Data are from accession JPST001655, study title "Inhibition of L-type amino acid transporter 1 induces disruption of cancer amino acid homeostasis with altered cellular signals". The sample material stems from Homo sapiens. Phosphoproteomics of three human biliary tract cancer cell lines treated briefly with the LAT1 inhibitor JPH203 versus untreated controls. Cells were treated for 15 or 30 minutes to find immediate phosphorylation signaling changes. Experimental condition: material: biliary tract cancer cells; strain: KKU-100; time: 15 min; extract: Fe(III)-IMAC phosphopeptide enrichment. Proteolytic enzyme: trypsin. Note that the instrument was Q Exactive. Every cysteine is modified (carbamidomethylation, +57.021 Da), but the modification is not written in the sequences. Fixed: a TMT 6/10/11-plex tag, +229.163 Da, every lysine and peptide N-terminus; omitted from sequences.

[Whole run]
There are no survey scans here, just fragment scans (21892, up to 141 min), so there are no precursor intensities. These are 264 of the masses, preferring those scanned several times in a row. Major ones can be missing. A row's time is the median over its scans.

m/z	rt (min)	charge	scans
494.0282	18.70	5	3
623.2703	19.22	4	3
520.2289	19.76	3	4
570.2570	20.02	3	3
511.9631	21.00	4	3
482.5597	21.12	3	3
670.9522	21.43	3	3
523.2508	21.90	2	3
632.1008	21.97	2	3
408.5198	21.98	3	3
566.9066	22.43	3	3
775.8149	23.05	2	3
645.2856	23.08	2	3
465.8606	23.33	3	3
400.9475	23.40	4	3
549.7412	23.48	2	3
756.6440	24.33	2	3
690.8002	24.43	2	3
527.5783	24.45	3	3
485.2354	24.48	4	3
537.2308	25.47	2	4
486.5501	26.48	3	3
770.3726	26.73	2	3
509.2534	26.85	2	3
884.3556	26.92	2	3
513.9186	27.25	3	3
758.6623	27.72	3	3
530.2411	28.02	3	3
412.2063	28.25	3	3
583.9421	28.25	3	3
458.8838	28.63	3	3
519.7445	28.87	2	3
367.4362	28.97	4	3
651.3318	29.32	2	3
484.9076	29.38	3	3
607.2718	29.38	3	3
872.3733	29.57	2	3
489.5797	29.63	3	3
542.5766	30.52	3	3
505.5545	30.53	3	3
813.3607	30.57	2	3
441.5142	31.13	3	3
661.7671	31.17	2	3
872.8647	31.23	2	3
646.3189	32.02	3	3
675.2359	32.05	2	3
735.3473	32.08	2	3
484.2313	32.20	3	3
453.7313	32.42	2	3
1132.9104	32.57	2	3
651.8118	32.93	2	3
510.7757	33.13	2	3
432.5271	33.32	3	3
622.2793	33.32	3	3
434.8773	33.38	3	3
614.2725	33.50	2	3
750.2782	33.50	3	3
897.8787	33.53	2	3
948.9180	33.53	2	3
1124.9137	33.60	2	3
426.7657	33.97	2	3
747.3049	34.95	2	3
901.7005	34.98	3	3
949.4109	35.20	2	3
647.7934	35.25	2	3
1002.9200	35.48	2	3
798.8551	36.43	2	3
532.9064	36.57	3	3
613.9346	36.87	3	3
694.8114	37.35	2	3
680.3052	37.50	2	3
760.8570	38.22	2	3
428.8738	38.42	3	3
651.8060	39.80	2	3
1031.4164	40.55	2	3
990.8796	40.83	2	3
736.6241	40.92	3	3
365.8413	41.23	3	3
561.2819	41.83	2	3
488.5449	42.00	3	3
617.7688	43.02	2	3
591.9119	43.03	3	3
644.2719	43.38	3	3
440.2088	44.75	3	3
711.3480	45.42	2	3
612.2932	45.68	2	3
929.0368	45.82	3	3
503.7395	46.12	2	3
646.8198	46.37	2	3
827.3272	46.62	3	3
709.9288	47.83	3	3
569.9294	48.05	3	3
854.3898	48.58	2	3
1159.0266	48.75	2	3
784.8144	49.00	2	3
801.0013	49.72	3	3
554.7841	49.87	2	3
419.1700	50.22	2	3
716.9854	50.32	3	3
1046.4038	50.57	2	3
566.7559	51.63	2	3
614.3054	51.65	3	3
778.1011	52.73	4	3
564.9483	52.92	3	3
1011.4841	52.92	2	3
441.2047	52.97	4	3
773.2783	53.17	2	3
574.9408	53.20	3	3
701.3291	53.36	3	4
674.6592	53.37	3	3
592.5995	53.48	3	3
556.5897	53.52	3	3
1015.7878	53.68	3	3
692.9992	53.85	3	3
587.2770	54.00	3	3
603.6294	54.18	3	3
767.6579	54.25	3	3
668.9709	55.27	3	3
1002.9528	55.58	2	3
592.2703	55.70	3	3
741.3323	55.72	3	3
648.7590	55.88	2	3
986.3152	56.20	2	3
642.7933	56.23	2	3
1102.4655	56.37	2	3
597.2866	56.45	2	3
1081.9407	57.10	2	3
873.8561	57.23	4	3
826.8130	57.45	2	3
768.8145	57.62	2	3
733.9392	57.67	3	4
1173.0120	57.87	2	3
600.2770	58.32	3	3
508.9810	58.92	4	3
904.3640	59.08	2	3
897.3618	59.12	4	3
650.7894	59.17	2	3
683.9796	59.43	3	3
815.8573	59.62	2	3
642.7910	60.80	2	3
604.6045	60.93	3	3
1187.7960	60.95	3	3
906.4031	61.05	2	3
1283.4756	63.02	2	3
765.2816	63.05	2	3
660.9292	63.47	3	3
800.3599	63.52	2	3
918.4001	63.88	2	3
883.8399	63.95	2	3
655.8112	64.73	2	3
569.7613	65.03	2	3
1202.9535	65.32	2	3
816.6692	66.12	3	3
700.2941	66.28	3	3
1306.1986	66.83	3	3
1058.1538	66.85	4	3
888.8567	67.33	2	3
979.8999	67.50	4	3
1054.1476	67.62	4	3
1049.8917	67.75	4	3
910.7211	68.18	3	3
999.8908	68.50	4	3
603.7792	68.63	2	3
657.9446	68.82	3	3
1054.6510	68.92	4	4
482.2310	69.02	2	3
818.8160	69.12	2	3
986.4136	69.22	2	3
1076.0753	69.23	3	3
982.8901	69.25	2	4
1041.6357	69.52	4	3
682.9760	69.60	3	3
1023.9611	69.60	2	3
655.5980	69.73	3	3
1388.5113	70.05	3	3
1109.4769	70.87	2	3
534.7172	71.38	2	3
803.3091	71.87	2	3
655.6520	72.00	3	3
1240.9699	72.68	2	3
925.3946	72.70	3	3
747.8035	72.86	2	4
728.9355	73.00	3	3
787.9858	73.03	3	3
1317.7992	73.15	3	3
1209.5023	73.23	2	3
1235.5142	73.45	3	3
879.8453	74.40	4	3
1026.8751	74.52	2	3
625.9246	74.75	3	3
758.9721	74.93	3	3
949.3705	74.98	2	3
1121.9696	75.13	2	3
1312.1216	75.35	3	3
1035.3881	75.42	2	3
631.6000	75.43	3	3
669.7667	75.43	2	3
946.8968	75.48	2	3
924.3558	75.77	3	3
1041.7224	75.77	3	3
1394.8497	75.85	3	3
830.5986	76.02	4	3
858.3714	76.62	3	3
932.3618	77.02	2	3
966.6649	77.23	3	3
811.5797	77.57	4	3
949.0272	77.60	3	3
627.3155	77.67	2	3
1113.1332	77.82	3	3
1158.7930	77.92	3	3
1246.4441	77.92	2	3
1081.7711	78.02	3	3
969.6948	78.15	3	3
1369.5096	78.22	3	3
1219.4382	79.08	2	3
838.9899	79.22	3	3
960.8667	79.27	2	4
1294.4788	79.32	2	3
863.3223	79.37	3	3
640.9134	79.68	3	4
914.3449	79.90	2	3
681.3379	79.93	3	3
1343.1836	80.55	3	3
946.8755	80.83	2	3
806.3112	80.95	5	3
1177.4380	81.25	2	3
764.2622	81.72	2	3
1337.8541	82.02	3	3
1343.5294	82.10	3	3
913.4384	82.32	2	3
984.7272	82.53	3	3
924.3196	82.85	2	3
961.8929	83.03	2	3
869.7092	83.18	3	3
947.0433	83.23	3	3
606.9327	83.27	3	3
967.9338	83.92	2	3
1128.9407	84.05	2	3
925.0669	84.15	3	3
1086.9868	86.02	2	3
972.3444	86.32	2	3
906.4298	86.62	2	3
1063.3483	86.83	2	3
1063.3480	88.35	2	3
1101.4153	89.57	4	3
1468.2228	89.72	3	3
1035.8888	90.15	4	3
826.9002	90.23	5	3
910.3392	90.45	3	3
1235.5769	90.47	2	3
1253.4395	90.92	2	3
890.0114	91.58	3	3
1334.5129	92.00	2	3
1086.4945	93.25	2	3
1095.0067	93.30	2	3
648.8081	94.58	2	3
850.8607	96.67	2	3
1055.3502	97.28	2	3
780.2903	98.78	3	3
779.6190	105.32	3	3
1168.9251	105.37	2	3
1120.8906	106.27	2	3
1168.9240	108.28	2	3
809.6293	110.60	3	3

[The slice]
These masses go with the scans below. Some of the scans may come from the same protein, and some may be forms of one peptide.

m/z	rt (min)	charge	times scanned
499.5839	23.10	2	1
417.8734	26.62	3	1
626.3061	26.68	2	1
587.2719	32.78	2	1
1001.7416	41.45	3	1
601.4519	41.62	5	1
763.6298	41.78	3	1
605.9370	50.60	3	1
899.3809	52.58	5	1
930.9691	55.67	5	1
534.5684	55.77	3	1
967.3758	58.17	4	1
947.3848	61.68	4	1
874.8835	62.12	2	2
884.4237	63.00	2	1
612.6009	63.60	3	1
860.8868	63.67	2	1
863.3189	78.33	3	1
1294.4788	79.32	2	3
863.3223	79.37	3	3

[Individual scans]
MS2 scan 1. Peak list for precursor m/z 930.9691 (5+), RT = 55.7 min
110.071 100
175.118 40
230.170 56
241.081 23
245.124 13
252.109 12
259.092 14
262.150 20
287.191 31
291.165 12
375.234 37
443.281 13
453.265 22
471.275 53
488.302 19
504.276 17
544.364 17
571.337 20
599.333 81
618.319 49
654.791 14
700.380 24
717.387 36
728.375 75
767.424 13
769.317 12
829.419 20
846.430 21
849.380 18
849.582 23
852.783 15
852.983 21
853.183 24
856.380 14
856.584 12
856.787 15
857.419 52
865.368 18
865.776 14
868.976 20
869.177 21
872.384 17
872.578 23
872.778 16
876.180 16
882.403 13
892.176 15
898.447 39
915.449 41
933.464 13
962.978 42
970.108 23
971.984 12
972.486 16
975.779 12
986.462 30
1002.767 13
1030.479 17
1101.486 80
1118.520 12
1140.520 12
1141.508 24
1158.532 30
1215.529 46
Candidates: {"GPSQEEEDNHS[Phospho]DEEDRAS[Phospho]EPKS[Phospho]QDQDS[Phospho]EVNELSR": "85%"}
Labelled peaks:
mz,ion
110.071,immonium H
175.118,y1
230.170,intact tag
241.081,EE-18 internal
245.124,y2-17
252.109,NH internal
259.092,EE internal
262.150,y2
287.191,b1
375.234,y3
443.281,a3
453.265,b3-18
471.275,b3
504.276,y4
571.337,a4
599.333,b4
618.319,y5
700.380,a5
717.387,y6
728.375,b5
829.419,a6
846.430,y7
857.419,b6
915.449,y8-98
986.462,b7
1030.479,y9-98
1101.486,b8
1158.532,y10-98
1215.529,b9

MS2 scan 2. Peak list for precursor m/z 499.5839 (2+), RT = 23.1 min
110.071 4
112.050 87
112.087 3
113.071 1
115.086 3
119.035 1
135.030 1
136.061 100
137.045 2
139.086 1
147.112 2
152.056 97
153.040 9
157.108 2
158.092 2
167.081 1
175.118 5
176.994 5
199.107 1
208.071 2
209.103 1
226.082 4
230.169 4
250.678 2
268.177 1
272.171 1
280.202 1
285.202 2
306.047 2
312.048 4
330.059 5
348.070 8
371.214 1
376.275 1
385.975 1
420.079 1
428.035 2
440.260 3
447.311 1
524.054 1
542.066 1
Candidates: no reliable match

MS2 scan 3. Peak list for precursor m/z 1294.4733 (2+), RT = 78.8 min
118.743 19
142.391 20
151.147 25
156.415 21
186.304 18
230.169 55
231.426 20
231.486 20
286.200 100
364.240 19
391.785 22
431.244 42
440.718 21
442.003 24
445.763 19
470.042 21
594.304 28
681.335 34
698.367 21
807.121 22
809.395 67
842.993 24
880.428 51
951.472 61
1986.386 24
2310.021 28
Candidates: {"GGSYSQAACS[Phospho]DS[Phospho]AQGSDVS[Phospho]LTA": "15%", "GGSYSQAACS[Phospho]DSAQGS[Phospho]DVS[Phospho]LTA": "15%", "GGSYSQAACSDS[Phospho]AQGS[Phospho]DVS[Phospho]LTA": "15%", "GGSYSQAACS[Phospho]DS[Phospho]AQGS[Phospho]DVSLTA": "10%"}
Labelled peaks (best match):
mz,ion
230.169,intact tag
431.244,b3
594.304,b4
681.335,b5
809.395,b6
880.428,b7
951.472,b8

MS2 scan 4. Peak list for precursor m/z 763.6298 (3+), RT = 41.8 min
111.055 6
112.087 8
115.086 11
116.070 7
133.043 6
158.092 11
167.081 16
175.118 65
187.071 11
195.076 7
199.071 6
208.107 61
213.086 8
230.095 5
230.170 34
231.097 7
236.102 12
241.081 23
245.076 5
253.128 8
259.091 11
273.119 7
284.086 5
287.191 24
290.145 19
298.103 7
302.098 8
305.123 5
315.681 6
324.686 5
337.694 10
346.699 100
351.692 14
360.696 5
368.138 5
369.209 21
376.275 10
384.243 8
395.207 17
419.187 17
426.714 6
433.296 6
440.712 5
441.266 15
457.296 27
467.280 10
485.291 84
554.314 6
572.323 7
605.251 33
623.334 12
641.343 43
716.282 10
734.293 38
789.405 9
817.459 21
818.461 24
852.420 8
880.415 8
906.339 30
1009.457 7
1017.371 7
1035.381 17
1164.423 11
Candidates: {"GPTSS[Phospho]PCEEEGDEGEEDR": "98%"}
Labelled peaks:
mz,ion
112.087,immonium R-17
133.043,immonium C(cam)
158.092,y1-17
175.118,y1
187.071,EG internal
230.170,intact tag
231.097,EE-28 internal
241.081,EE-18 internal
245.076,DE internal
259.091,EE internal
273.119,y2-17
284.086,EGD-18 internal
287.191,b1
290.145,y2
302.098,EGD internal
384.243,b2
419.187,y3
457.296,a3
467.280,b3-18
485.291,b3
554.314,b4-18
572.323,b4
605.251,y5
641.343,b5-98
716.282,y6-18
734.293,y6
906.339,y8
1017.371,y9-18
1035.381,y9
1164.423,y10

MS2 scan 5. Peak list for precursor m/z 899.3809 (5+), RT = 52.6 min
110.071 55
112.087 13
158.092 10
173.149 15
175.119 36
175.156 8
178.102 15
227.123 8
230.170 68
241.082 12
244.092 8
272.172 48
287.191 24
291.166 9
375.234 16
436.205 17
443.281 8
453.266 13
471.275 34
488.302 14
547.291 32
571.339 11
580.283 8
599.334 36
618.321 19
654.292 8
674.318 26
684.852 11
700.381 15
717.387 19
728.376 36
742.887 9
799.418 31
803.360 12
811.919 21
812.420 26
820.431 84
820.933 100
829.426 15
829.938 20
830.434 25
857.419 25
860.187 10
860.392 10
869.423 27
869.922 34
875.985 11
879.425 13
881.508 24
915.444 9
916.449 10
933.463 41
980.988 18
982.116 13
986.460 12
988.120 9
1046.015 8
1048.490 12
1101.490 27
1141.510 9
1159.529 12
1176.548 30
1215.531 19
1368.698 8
Candidates: {"GPSQEEEDNHS[Phospho]DEEDRAS[Phospho]EPKSQDQDSEVNELSR with an M+2 precursor": "70%", "GPSQEEEDNHS[Phospho]DEEDRASEPKS[Phospho]QDQDSEVNELSR with an M+2 precursor": "10%", "GPSQEEEDNHSDEEDRAS[Phospho]EPKS[Phospho]QDQDSEVNELSR with an M+2 precursor": "5%"}
Labelled peaks (best match):
mz,ion
110.071,immonium H
112.087,immonium R-17
158.092,y1-17
175.119,y1
230.170,intact tag
287.191,b1
375.234,y3
443.281,a3
453.266,b3-18
471.275,b3
571.339,a4
599.334,b4
618.321,y5
700.381,a5
717.387,y6
728.376,b5
829.426,a6
830.434,a6 13C
857.419,b6
915.444,y8-18
916.449,y8-18 13C
933.463,y8
980.988,y15^2
986.460,b7
1048.490,y9
1101.490,b8
1159.529,y10-17
1176.548,y10
1215.531,b9

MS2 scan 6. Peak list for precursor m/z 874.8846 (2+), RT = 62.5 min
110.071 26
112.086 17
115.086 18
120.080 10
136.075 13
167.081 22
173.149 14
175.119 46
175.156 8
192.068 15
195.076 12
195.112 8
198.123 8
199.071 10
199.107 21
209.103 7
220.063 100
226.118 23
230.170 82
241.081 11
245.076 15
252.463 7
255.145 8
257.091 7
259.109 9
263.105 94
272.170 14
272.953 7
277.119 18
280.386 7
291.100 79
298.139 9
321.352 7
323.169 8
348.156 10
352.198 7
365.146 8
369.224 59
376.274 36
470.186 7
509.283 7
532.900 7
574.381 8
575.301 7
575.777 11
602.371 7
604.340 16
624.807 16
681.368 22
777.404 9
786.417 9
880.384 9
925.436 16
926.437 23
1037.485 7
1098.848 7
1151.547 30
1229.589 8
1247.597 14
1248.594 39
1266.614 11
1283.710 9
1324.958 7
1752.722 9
Candidates: no peptide assigned

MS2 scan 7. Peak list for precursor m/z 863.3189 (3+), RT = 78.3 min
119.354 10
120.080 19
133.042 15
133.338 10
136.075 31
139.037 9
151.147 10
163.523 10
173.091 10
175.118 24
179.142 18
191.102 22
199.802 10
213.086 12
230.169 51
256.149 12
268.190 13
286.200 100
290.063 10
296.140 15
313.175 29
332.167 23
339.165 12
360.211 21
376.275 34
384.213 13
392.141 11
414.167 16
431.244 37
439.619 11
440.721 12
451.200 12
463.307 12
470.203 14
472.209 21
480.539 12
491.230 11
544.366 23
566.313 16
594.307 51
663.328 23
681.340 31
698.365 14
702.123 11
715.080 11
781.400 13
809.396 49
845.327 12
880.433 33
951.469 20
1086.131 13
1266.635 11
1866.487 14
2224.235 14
Candidates: {"GGSYSQAACS[Phospho]DS[Phospho]AQGSDVS[Phospho]LTA": "25%", "GGSYSQAACS[Phospho]DSAQGS[Phospho]DVS[Phospho]LTA": "20%", "GGSYSQAACS[Phospho]DS[Phospho]AQGS[Phospho]DVSLTA": "20%", "GGSYSQAACSDS[Phospho]AQGS[Phospho]DVS[Phospho]LTA": "15%"}
Labelled peaks (best match):
mz,ion
133.042,immonium C(cam)
136.075,immonium Y
173.091,y2-18
191.102,y2
230.169,intact tag
431.244,b3
566.313,a4
594.307,b4
663.328,b5-18
681.340,b5
781.400,a6
809.396,b6
880.433,b7
951.469,b8

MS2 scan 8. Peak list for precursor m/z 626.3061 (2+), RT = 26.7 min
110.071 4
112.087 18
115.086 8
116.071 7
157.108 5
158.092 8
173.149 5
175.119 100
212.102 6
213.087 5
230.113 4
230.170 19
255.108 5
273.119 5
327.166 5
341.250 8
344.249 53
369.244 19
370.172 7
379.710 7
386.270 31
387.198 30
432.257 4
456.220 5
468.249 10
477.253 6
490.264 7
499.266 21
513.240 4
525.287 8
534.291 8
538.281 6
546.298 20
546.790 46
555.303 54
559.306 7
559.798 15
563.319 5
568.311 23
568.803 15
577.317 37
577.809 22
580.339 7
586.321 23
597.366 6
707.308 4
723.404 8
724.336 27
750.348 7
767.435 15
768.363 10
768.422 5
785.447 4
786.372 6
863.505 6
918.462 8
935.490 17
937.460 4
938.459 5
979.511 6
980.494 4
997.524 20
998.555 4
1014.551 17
Candidates: {"RPNTS[Phospho]PDR": "95%"}
Labelled peaks:
mz,ion
112.087,immonium R-17
157.108,y1-18
158.092,y1-17
175.119,y1
230.170,intact tag
273.119,y2-17
370.172,y3-17
386.270,b1
387.198,y3
456.220,y4-98
490.264,b7-98^2
577.317,precursor-98^2
580.339,b3-17
597.366,b3
767.435,b5-98
768.363,y7-98
979.511,b7-98

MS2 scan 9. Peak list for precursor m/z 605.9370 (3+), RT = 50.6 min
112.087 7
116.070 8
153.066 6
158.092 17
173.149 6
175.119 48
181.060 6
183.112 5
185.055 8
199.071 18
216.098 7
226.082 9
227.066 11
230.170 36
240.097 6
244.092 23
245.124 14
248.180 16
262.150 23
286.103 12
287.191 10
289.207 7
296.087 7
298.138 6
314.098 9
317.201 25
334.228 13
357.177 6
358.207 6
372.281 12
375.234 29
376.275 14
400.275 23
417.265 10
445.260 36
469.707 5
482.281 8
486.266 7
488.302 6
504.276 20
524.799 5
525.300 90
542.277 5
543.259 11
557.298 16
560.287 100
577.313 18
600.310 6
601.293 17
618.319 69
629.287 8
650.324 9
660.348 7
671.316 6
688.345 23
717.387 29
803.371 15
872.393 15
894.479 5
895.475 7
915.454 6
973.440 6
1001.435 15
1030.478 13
Compared with scan 1, this peptide measures about 2835.02 Da lighter. The peaks in common include scan 1's y1, y2, y3, y4, y5 and y6.
Candidates: {"SQDQDS[Phospho]EVNELSR": "99%"}
Labelled peaks:
mz,ion
112.087,immonium R-17
158.092,y1-17
175.119,y1
216.098,QD-28 internal
230.170,intact tag
244.092,QD internal
245.124,y2-17
262.150,y2
289.207,a1
317.201,b1
357.177,NEL internal
358.207,y3-17
375.234,y3
417.265,a2
445.260,b2
486.266,y4-18
504.276,y4
542.277,b3-18
543.259,b3-17
560.287,b3
600.310,y5-18
601.293,y5-17
618.319,y5
660.348,a4
671.316,b4-17
688.345,b4
717.387,y6
803.371,b5
872.393,b6-98
915.454,y8-98
1001.435,b7-98
1030.478,y9-98

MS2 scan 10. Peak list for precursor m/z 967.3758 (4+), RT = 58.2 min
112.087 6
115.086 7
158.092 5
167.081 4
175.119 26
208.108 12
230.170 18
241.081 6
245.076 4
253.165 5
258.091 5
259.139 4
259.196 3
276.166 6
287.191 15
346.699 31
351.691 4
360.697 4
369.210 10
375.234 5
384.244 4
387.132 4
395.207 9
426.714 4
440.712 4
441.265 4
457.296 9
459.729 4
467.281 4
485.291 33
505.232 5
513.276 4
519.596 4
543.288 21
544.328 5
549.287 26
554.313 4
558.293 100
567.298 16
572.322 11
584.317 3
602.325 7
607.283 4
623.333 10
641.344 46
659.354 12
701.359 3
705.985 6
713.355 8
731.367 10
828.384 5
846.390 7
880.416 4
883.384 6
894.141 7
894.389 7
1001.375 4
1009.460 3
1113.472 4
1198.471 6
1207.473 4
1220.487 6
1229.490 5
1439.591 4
Candidates: {"GPTSSPCEEEGDEGEEDRT[Phospho]S[Phospho]DLRDEASS[Phospho]VTR": "15%", "GPTSSPCEEEGDEGEEDRT[Phospho]S[Phospho]DLRDEAS[Phospho]SVTR": "15%", "GPTSS[Phospho]PCEEEGDEGEEDRTS[Phospho]DLRDEASS[Phospho]VTR": "15%", "GPTSS[Phospho]PCEEEGDEGEEDRT[Phospho]SDLRDEASS[Phospho]VTR": "15%"}
Labelled peaks (best match):
mz,ion
112.087,immonium R-17
158.092,y1-17
175.119,y1
230.170,intact tag
245.076,DE internal
258.091,PC internal
259.139,y2-17
259.196,a1
276.166,y2
287.191,b1
375.234,y3
384.244,b2
387.132,PCE internal
457.296,a3
467.281,b3-18
485.291,b3
544.328,a4
554.313,b4-18
558.293,y10-98^2
572.322,b4
602.325,y6-98
607.283,y10^2
641.344,b5-18
659.354,b5
731.367,y7-98
846.390,y8-98

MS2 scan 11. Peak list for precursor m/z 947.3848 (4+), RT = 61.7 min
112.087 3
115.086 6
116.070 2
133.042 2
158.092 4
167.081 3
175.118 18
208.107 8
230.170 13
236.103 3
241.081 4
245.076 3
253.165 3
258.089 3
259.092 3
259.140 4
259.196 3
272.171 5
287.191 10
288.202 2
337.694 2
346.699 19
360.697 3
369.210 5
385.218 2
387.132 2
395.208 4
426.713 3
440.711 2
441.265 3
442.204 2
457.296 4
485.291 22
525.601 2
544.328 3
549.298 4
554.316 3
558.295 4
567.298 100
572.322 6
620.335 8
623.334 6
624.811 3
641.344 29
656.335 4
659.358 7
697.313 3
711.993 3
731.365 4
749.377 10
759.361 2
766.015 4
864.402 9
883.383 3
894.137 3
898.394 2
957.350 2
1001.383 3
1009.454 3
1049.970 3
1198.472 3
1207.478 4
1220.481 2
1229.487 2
Candidates: {"GPTSS[Phospho]PCEEEGDEGEEDRTS[Phospho]DLRDEASSVTR": "40%", "GPTSS[Phospho]PCEEEGDEGEEDRT[Phospho]SDLRDEASSVTR": "30%", "GPTSSPCEEEGDEGEEDRT[Phospho]S[Phospho]DLRDEASSVTR": "20%"}
Labelled peaks (best match):
mz,ion
112.087,immonium R-17
133.042,immonium C(cam)
158.092,y1-17
175.118,y1
230.170,intact tag
241.081,EE-18 internal
245.076,DE internal
258.089,PC internal
259.092,EE internal
259.140,y2-17
259.196,a1
287.191,b1
385.218,DLR internal
387.132,PCE internal
457.296,a3
485.291,b3
544.328,a4
549.298,y5
554.316,b4-18
558.295,y10-18^2
567.298,y10^2
572.322,b4
620.335,y6
624.811,y11^2
641.344,b5-98
731.365,y7-18
749.377,y7
864.402,y8

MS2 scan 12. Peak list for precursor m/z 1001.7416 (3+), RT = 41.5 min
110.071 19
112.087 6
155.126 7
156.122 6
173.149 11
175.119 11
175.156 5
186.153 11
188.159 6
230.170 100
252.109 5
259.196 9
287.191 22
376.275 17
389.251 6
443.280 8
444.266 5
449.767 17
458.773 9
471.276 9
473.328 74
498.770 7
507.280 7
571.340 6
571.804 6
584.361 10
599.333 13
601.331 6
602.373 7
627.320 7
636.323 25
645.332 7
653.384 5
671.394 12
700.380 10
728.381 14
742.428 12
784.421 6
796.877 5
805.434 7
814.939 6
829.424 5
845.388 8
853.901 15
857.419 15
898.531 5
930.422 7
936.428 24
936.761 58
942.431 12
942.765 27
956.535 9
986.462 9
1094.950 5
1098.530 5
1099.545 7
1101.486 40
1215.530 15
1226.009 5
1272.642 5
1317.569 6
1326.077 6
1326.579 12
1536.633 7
Relative to scan 1, this peptide measures about 1647.61 Da lighter. Shared peaks include scan 1's b1, b3, b4, b5, b6, b7, b8 and b9.
Candidates: {"GPSQEEEDNHS[Phospho]DEEDRAS[Phospho]EPK": "90%"}
Labelled peaks:
mz,ion
110.071,immonium H
112.087,immonium R-17
230.170,intact tag
252.109,NH internal
259.196,a1
287.191,b1
376.275,y1
443.280,a3
449.767,y6-98^2
471.276,b3
473.328,y2
507.280,y7-98^2
571.340,a4
571.804,y8-98^2
584.361,y3-18
599.333,b4
602.373,y3
636.323,y9-98^2
671.394,y4-98
700.380,a5
728.381,b5
742.428,y5-98
829.424,a6
857.419,b6
898.531,y6-98
986.462,b7
1101.486,b8
1215.530,b9
1536.633,b12-98

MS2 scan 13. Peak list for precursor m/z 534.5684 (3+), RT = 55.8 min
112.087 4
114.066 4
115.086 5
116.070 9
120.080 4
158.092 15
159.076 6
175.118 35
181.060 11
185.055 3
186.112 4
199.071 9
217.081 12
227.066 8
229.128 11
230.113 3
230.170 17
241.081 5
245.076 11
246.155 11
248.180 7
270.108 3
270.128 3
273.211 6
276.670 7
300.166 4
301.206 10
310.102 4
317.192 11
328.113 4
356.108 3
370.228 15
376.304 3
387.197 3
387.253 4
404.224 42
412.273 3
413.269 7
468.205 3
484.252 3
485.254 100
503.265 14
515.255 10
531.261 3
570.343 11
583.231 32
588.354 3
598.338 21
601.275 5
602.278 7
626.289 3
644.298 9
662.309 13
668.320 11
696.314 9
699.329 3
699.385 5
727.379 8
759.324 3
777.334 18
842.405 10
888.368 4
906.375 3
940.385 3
Candidates: {"AS[Phospho]DLEDEESAAR": "99%"}
Labelled peaks:
mz,ion
112.087,immonium R-17
158.092,y1-17
159.076,SA internal
175.118,y1
199.071,ES-18 internal
217.081,ES internal
227.066,ED-18 internal
229.128,y2-17
230.113,SAA internal
230.170,intact tag
245.076,ED internal
246.155,y2
273.211,a1
300.166,y3-17
301.206,b1
317.192,y3
370.228,b2-98
387.197,y4-17
404.224,y4
468.205,b2
485.254,b3-98
515.255,y5-18
583.231,b3
598.338,b4-98
644.298,y6-18
662.309,y6
668.320,a4
696.314,b4
727.379,b5-98
759.324,y7-18
777.334,y7
842.405,b6-98
888.368,y8-18
906.375,y8
940.385,b6

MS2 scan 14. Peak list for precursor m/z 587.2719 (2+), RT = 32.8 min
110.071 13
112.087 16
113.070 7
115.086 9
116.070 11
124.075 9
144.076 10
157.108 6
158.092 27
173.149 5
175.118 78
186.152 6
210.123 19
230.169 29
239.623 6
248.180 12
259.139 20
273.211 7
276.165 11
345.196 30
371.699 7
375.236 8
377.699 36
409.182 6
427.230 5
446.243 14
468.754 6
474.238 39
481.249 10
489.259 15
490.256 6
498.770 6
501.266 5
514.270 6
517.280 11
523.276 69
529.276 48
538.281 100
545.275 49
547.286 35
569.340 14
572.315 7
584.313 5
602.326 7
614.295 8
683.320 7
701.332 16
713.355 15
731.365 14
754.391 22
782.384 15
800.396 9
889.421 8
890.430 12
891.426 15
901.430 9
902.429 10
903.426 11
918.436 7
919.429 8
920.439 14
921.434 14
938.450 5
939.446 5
Candidates: {"DEASS[Phospho]VTR": "70%", "DEAS[Phospho]SVTR": "25%"}
Labelled peaks (best match):
mz,ion
112.087,immonium R-17
157.108,y1-18
158.092,y1-17
175.118,y1
230.169,intact tag
259.139,y2-17
276.165,y2
345.196,b1
375.236,y3
446.243,a2
474.238,b2
517.280,a3
538.281,precursor-98^2
545.275,b3
602.326,y6-98
614.295,b4-18
701.332,b5-98
731.365,y7-98
800.396,b6-98

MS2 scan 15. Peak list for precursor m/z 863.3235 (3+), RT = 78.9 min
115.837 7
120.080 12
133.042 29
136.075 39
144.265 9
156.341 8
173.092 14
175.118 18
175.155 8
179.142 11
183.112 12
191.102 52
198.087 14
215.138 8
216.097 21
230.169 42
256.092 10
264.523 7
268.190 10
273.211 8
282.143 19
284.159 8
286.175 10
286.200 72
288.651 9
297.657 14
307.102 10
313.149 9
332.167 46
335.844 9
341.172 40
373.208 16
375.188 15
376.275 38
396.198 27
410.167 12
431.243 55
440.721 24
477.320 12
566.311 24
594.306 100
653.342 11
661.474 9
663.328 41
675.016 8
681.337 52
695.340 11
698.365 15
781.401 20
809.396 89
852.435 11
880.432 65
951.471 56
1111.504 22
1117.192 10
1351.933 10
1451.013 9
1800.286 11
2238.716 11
Candidates: {"GGSYSQAACSDS[Phospho]AQGS[Phospho]DVS[Phospho]LTA": "30%", "GGSYSQAACS[Phospho]DS[Phospho]AQGSDVS[Phospho]LTA": "25%", "GGSYSQAACS[Phospho]DSAQGS[Phospho]DVS[Phospho]LTA": "20%", "GGSYSQAACS[Phospho]DS[Phospho]AQGS[Phospho]DVSLTA": "15%"}
Labelled peaks (best match):
mz,ion
133.042,immonium C(cam)
136.075,immonium Y
173.092,y2-18
191.102,y2
198.087,SQ-18 internal
215.138,LT internal
216.097,SQ internal
230.169,intact tag
286.175,y3-18
373.208,y4-98
431.243,b3
566.311,a4
594.306,b4
653.342,a5
663.328,b5-18
681.337,b5
781.401,a6
809.396,b6
852.435,a7
880.432,b7
951.471,b8
1111.504,b9

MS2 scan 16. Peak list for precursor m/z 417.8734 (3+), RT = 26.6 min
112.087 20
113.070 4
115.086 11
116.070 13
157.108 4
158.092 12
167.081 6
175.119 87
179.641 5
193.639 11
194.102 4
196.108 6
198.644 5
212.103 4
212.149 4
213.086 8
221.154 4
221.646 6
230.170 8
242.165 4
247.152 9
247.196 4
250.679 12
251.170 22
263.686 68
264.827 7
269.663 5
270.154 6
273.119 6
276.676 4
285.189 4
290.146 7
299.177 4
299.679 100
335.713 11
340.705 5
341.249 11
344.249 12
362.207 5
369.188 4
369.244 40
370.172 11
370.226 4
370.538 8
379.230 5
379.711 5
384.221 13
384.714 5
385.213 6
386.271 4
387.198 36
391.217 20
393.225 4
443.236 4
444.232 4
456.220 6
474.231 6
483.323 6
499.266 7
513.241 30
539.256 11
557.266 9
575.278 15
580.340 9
The same neutral mass as scan 8, at another charge and at about the same time. A modification may sit on another residue here, which would move the fragments between the two sites. Shared peaks include scan 8's b1, y1 and y3.
Candidates: {"RPNT[Phospho]SPDR": "55%", "RPNTS[Phospho]PDR": "45%"}
Labelled peaks (best match):
mz,ion
112.087,immonium R-17
157.108,y1-18
158.092,y1-17
175.119,y1
193.639,b1^2
194.102,y3^2
230.170,intact tag
242.165,b2^2
273.119,y2-17
290.146,y2
340.705,b4-98^2
369.188,y3-18
370.172,y3-17
384.221,b5-98^2
385.213,precursor-98^3
386.271,b1
387.198,y3
456.220,y4-18
474.231,y4
483.323,b2
557.266,y5-98
580.340,b3-17

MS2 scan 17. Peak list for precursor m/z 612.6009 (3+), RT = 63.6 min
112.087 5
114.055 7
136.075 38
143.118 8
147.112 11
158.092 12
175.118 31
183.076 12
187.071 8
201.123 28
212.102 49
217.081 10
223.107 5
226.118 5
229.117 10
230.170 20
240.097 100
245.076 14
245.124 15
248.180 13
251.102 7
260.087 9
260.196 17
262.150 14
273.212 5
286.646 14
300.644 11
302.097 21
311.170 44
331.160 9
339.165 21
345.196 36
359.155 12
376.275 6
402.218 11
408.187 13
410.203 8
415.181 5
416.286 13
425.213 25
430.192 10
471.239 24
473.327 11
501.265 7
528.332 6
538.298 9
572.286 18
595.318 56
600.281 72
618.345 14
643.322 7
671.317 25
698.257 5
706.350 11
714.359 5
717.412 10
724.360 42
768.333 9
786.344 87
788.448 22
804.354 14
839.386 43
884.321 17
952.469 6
Candidates: {"N[Deamidated]GS[Phospho]EADIDEGLYSR": "90%"}
Labelled peaks:
mz,ion
112.087,immonium R-17
136.075,immonium Y
158.092,y1-17
175.118,y1
187.071,AD internal
201.123,DI-28 internal
217.081,DE-28 internal
223.107,YS-28 internal
229.117,DI internal
230.170,intact tag
245.076,DE internal
245.124,y2-17
251.102,YS internal
262.150,y2
302.097,DEG internal
345.196,b1
402.218,b2
408.187,y3-17
415.181,ADID internal
425.213,y3
471.239,b3-98
538.298,y4
595.318,y5
600.281,b4-98
671.317,b5-98
698.257,b4
706.350,y6-18
724.360,y6
786.344,b6-98
839.386,y7
884.321,b6
952.469,y8

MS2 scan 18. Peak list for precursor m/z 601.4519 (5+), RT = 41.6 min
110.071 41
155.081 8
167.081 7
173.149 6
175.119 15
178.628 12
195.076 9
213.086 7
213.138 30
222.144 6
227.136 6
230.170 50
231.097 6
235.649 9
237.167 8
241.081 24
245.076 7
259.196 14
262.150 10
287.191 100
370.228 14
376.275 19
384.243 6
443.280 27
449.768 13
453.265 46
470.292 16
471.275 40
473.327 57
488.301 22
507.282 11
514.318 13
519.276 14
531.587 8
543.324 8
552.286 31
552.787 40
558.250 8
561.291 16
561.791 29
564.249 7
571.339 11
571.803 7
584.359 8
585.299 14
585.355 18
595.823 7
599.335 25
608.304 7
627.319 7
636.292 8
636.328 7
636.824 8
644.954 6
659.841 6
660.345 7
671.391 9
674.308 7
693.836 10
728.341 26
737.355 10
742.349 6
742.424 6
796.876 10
Same neutral mass as scan 12, at another charge and at about the same time. Shared peaks include scan 12's b1, b3, b4, y1 and y2.
Candidates: {"GPSQEEEDNHS[Phospho]DEEDRAS[Phospho]EPK": "85%", "GPS[Phospho]QEEEDNHSDEEDRAS[Phospho]EPK": "10%"}
Labelled peaks (best match):
mz,ion
110.071,immonium H
230.170,intact tag
237.167,y2^2
245.076,ED internal
259.196,a1
287.191,b1
376.275,y1
384.243,b2
443.280,a3
449.768,y6-98^2
453.265,b3-18
471.275,b3
473.327,y2
507.282,y7-98^2
571.339,a4
571.803,y8-98^2
584.359,y3-18
599.335,b4
636.328,y9-98^2
636.824,y9-98^2 13C
671.391,y4-98
693.836,y10-98^2
742.424,y5-98

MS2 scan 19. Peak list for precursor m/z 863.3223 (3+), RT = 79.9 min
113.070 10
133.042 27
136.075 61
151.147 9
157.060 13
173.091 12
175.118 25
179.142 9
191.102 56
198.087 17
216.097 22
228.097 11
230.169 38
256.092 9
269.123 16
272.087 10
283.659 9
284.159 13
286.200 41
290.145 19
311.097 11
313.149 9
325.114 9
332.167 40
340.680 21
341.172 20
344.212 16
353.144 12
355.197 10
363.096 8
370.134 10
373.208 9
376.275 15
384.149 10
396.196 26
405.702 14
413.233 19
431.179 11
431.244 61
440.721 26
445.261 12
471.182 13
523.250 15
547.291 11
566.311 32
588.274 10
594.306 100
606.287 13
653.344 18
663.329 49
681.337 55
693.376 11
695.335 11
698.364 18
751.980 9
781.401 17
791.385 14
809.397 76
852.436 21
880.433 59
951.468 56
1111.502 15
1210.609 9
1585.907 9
Candidates: {"GGSYSQAACSDS[Phospho]AQGS[Phospho]DVS[Phospho]LTA": "30%", "GGSYSQAACS[Phospho]DS[Phospho]AQGSDVS[Phospho]LTA": "25%", "GGSYSQAACS[Phospho]DSAQGS[Phospho]DVS[Phospho]LTA": "20%", "GGSYSQAACS[Phospho]DS[Phospho]AQGS[Phospho]DVSLTA": "10%"}
Labelled peaks (best match):
mz,ion
133.042,immonium C(cam)
136.075,immonium Y
173.091,y2-18
191.102,y2
198.087,SQ-18 internal
216.097,SQ internal
230.169,intact tag
344.212,b2
363.096,CSD internal
373.208,y4-98
413.233,b3-18
431.244,b3
471.182,y4
566.311,a4
594.306,b4
653.344,a5
663.329,b5-18
681.337,b5
781.401,a6
791.385,b6-18
809.397,b6
852.436,a7
880.433,b7
951.468,b8
1111.502,b9

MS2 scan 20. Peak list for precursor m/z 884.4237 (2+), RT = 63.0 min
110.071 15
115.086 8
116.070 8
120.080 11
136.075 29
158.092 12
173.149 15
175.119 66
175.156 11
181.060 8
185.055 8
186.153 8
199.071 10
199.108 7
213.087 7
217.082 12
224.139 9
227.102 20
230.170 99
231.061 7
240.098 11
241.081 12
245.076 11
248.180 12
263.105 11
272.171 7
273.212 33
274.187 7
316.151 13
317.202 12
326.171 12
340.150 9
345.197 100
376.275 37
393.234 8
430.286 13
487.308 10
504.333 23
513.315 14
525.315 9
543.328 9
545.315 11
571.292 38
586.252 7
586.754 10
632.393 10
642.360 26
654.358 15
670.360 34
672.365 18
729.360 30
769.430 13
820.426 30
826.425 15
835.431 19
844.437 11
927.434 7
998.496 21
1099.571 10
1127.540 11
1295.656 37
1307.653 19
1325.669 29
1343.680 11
Candidates: {"DPEVVNDESS[Phospho]LVR": "55%", "DPEVVNDES[Phospho]SLVR": "45%"}
Labelled peaks (best match):
mz,ion
158.092,y1-17
175.119,y1
230.170,intact tag
274.187,y2
317.202,a1
326.171,PEV internal
345.197,b1
543.328,y5-98
571.292,b3
670.360,b4
672.365,y6-98
769.430,b5
835.431,precursor-98^2
998.496,b7
1099.571,y10-98
1127.540,b8
1325.669,y12-98

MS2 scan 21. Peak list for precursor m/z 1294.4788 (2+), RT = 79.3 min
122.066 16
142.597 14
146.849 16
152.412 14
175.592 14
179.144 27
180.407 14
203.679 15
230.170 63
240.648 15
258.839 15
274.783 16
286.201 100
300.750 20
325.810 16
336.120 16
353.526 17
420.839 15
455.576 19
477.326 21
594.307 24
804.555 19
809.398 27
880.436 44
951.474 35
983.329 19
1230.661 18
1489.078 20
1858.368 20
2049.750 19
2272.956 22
Candidates: {"GGSYSQAACS[Phospho]DS[Phospho]AQGSDVS[Phospho]LTA": "10%", "GGSYSQAACS[Phospho]DSAQGS[Phospho]DVS[Phospho]LTA": "10%", "GGSYSQAACSDS[Phospho]AQGS[Phospho]DVS[Phospho]LTA": "10%", "GGSYSQAACS[Phospho]DS[Phospho]AQGS[Phospho]DVSLTA": "5%"}
Labelled peaks (best match):
mz,ion
230.170,intact tag
594.307,b4
809.398,b6
880.436,b7
951.474,b8

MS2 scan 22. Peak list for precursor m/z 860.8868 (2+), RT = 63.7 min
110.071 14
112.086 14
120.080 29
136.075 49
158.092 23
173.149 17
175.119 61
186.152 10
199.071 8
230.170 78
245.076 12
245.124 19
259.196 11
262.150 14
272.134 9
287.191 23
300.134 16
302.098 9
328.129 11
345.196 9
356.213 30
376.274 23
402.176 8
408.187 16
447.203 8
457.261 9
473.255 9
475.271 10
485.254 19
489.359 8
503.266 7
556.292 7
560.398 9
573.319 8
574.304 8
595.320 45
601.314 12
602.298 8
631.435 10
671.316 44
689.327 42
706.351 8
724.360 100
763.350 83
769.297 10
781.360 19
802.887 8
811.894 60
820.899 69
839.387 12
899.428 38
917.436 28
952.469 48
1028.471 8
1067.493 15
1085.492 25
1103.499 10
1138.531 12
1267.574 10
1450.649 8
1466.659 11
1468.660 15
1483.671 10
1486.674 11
Against scan 17, this peptide measures about 115.02 Da lighter. Shared peaks include scan 17's y1, y2, y5, y6, y7 and y8. Shifted by that mass: that scan's b2 to 287.191 (b1 here), b6 to 769.297 (b5 here).
Candidates: {"GS[Phospho]EADIDEGLYSR": "99%"}
Labelled peaks:
mz,ion
112.086,immonium R-17
136.075,immonium Y
158.092,y1-17
175.119,y1
230.170,intact tag
245.076,DE internal
245.124,y2-17
259.196,a1
262.150,y2
287.191,b1
302.098,DEG internal
356.213,b2-98
408.187,y3-17
485.254,b3-98
556.292,b4-98
595.320,y5
671.316,b5-98
706.351,y6-18
724.360,y6
769.297,b5
811.894,precursor-98^2
839.387,y7
899.428,b7-98
952.469,y8
1028.471,b8-98
1067.493,y9
1085.492,b9-98
1138.531,y10
1267.574,y11

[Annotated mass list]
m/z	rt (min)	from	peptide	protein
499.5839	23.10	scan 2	unknown	-
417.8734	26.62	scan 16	RPNT[Phospho]SPDR (site uncertain)	ZC3H18
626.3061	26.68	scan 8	RPNTS[Phospho]PDR	ZC3H18
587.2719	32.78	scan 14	DEASS[Phospho]VTR (site uncertain)	ZC3H18
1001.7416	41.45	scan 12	GPSQEEEDNHS[Phospho]DEEDRAS[Phospho]EPK	ZC3H18
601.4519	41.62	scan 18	GPSQEEEDNHS[Phospho]DEEDRAS[Phospho]EPK (site uncertain)	ZC3H18
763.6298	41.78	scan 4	GPTSS[Phospho]PCEEEGDEGEEDR	ZC3H18
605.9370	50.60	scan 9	SQDQDS[Phospho]EVNELSR	ZC3H18
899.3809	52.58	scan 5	GPSQEEEDNHS[Phospho]DEEDRAS[Phospho]EPKSQDQDSEVNELSR with an M+2 precursor (site uncertain)	ZC3H18
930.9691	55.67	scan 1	GPSQEEEDNHS[Phospho]DEEDRAS[Phospho]EPKS[Phospho]QDQDS[Phospho]EVNELSR	ZC3H18
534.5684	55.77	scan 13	AS[Phospho]DLEDEESAAR	ZC3H18
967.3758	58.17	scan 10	GPTSSPCEEEGDEGEEDRT[Phospho]S[Phospho]DLRDEASS[Phospho]VTR (only a guess)	ZC3H18, if the peptide is right
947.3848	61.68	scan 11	GPTSS[Phospho]PCEEEGDEGEEDRTS[Phospho]DLRDEASSVTR (site uncertain)	ZC3H18
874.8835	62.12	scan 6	unknown	-
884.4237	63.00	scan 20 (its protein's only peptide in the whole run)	DPEVVNDESS[Phospho]LVR (site uncertain)	BACE2 (rests on one peptide)
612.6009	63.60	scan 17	N[Deamidated]GS[Phospho]EADIDEGLYSR	UBA1
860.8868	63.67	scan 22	GS[Phospho]EADIDEGLYSR	UBA1
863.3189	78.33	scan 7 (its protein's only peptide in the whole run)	GGSYSQAACS[Phospho]DS[Phospho]AQGSDVS[Phospho]LTA (site uncertain)	HLA-B (rests on one peptide)
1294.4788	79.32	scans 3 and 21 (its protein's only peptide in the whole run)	GGSYSQAACS[Phospho]DS[Phospho]AQGSDVS[Phospho]LTA (only a guess)	HLA-B, if the peptide is right (rests on one peptide)
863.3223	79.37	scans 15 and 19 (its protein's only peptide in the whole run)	GGSYSQAACSDS[Phospho]AQGS[Phospho]DVS[Phospho]LTA (site uncertain)	HLA-B (rests on one peptide)

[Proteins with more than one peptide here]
- Scans 1, 4, 5, 8, 9, 11, 12, 13, 14, 16 and 18: 8 peptides of Zinc finger CCCH domain-containing protein 18 (ZC3H18, Q86VM9). These scans cover residues 45-121 and 848-855 of its 953 residues. Scan 10 may belong here too.
- Scans 17 and 22: 2 peptides of Ubiquitin-like modifier-activating enzyme 1 (UBA1, P22314). These scans cover residues 44-57 of its 1058 residues.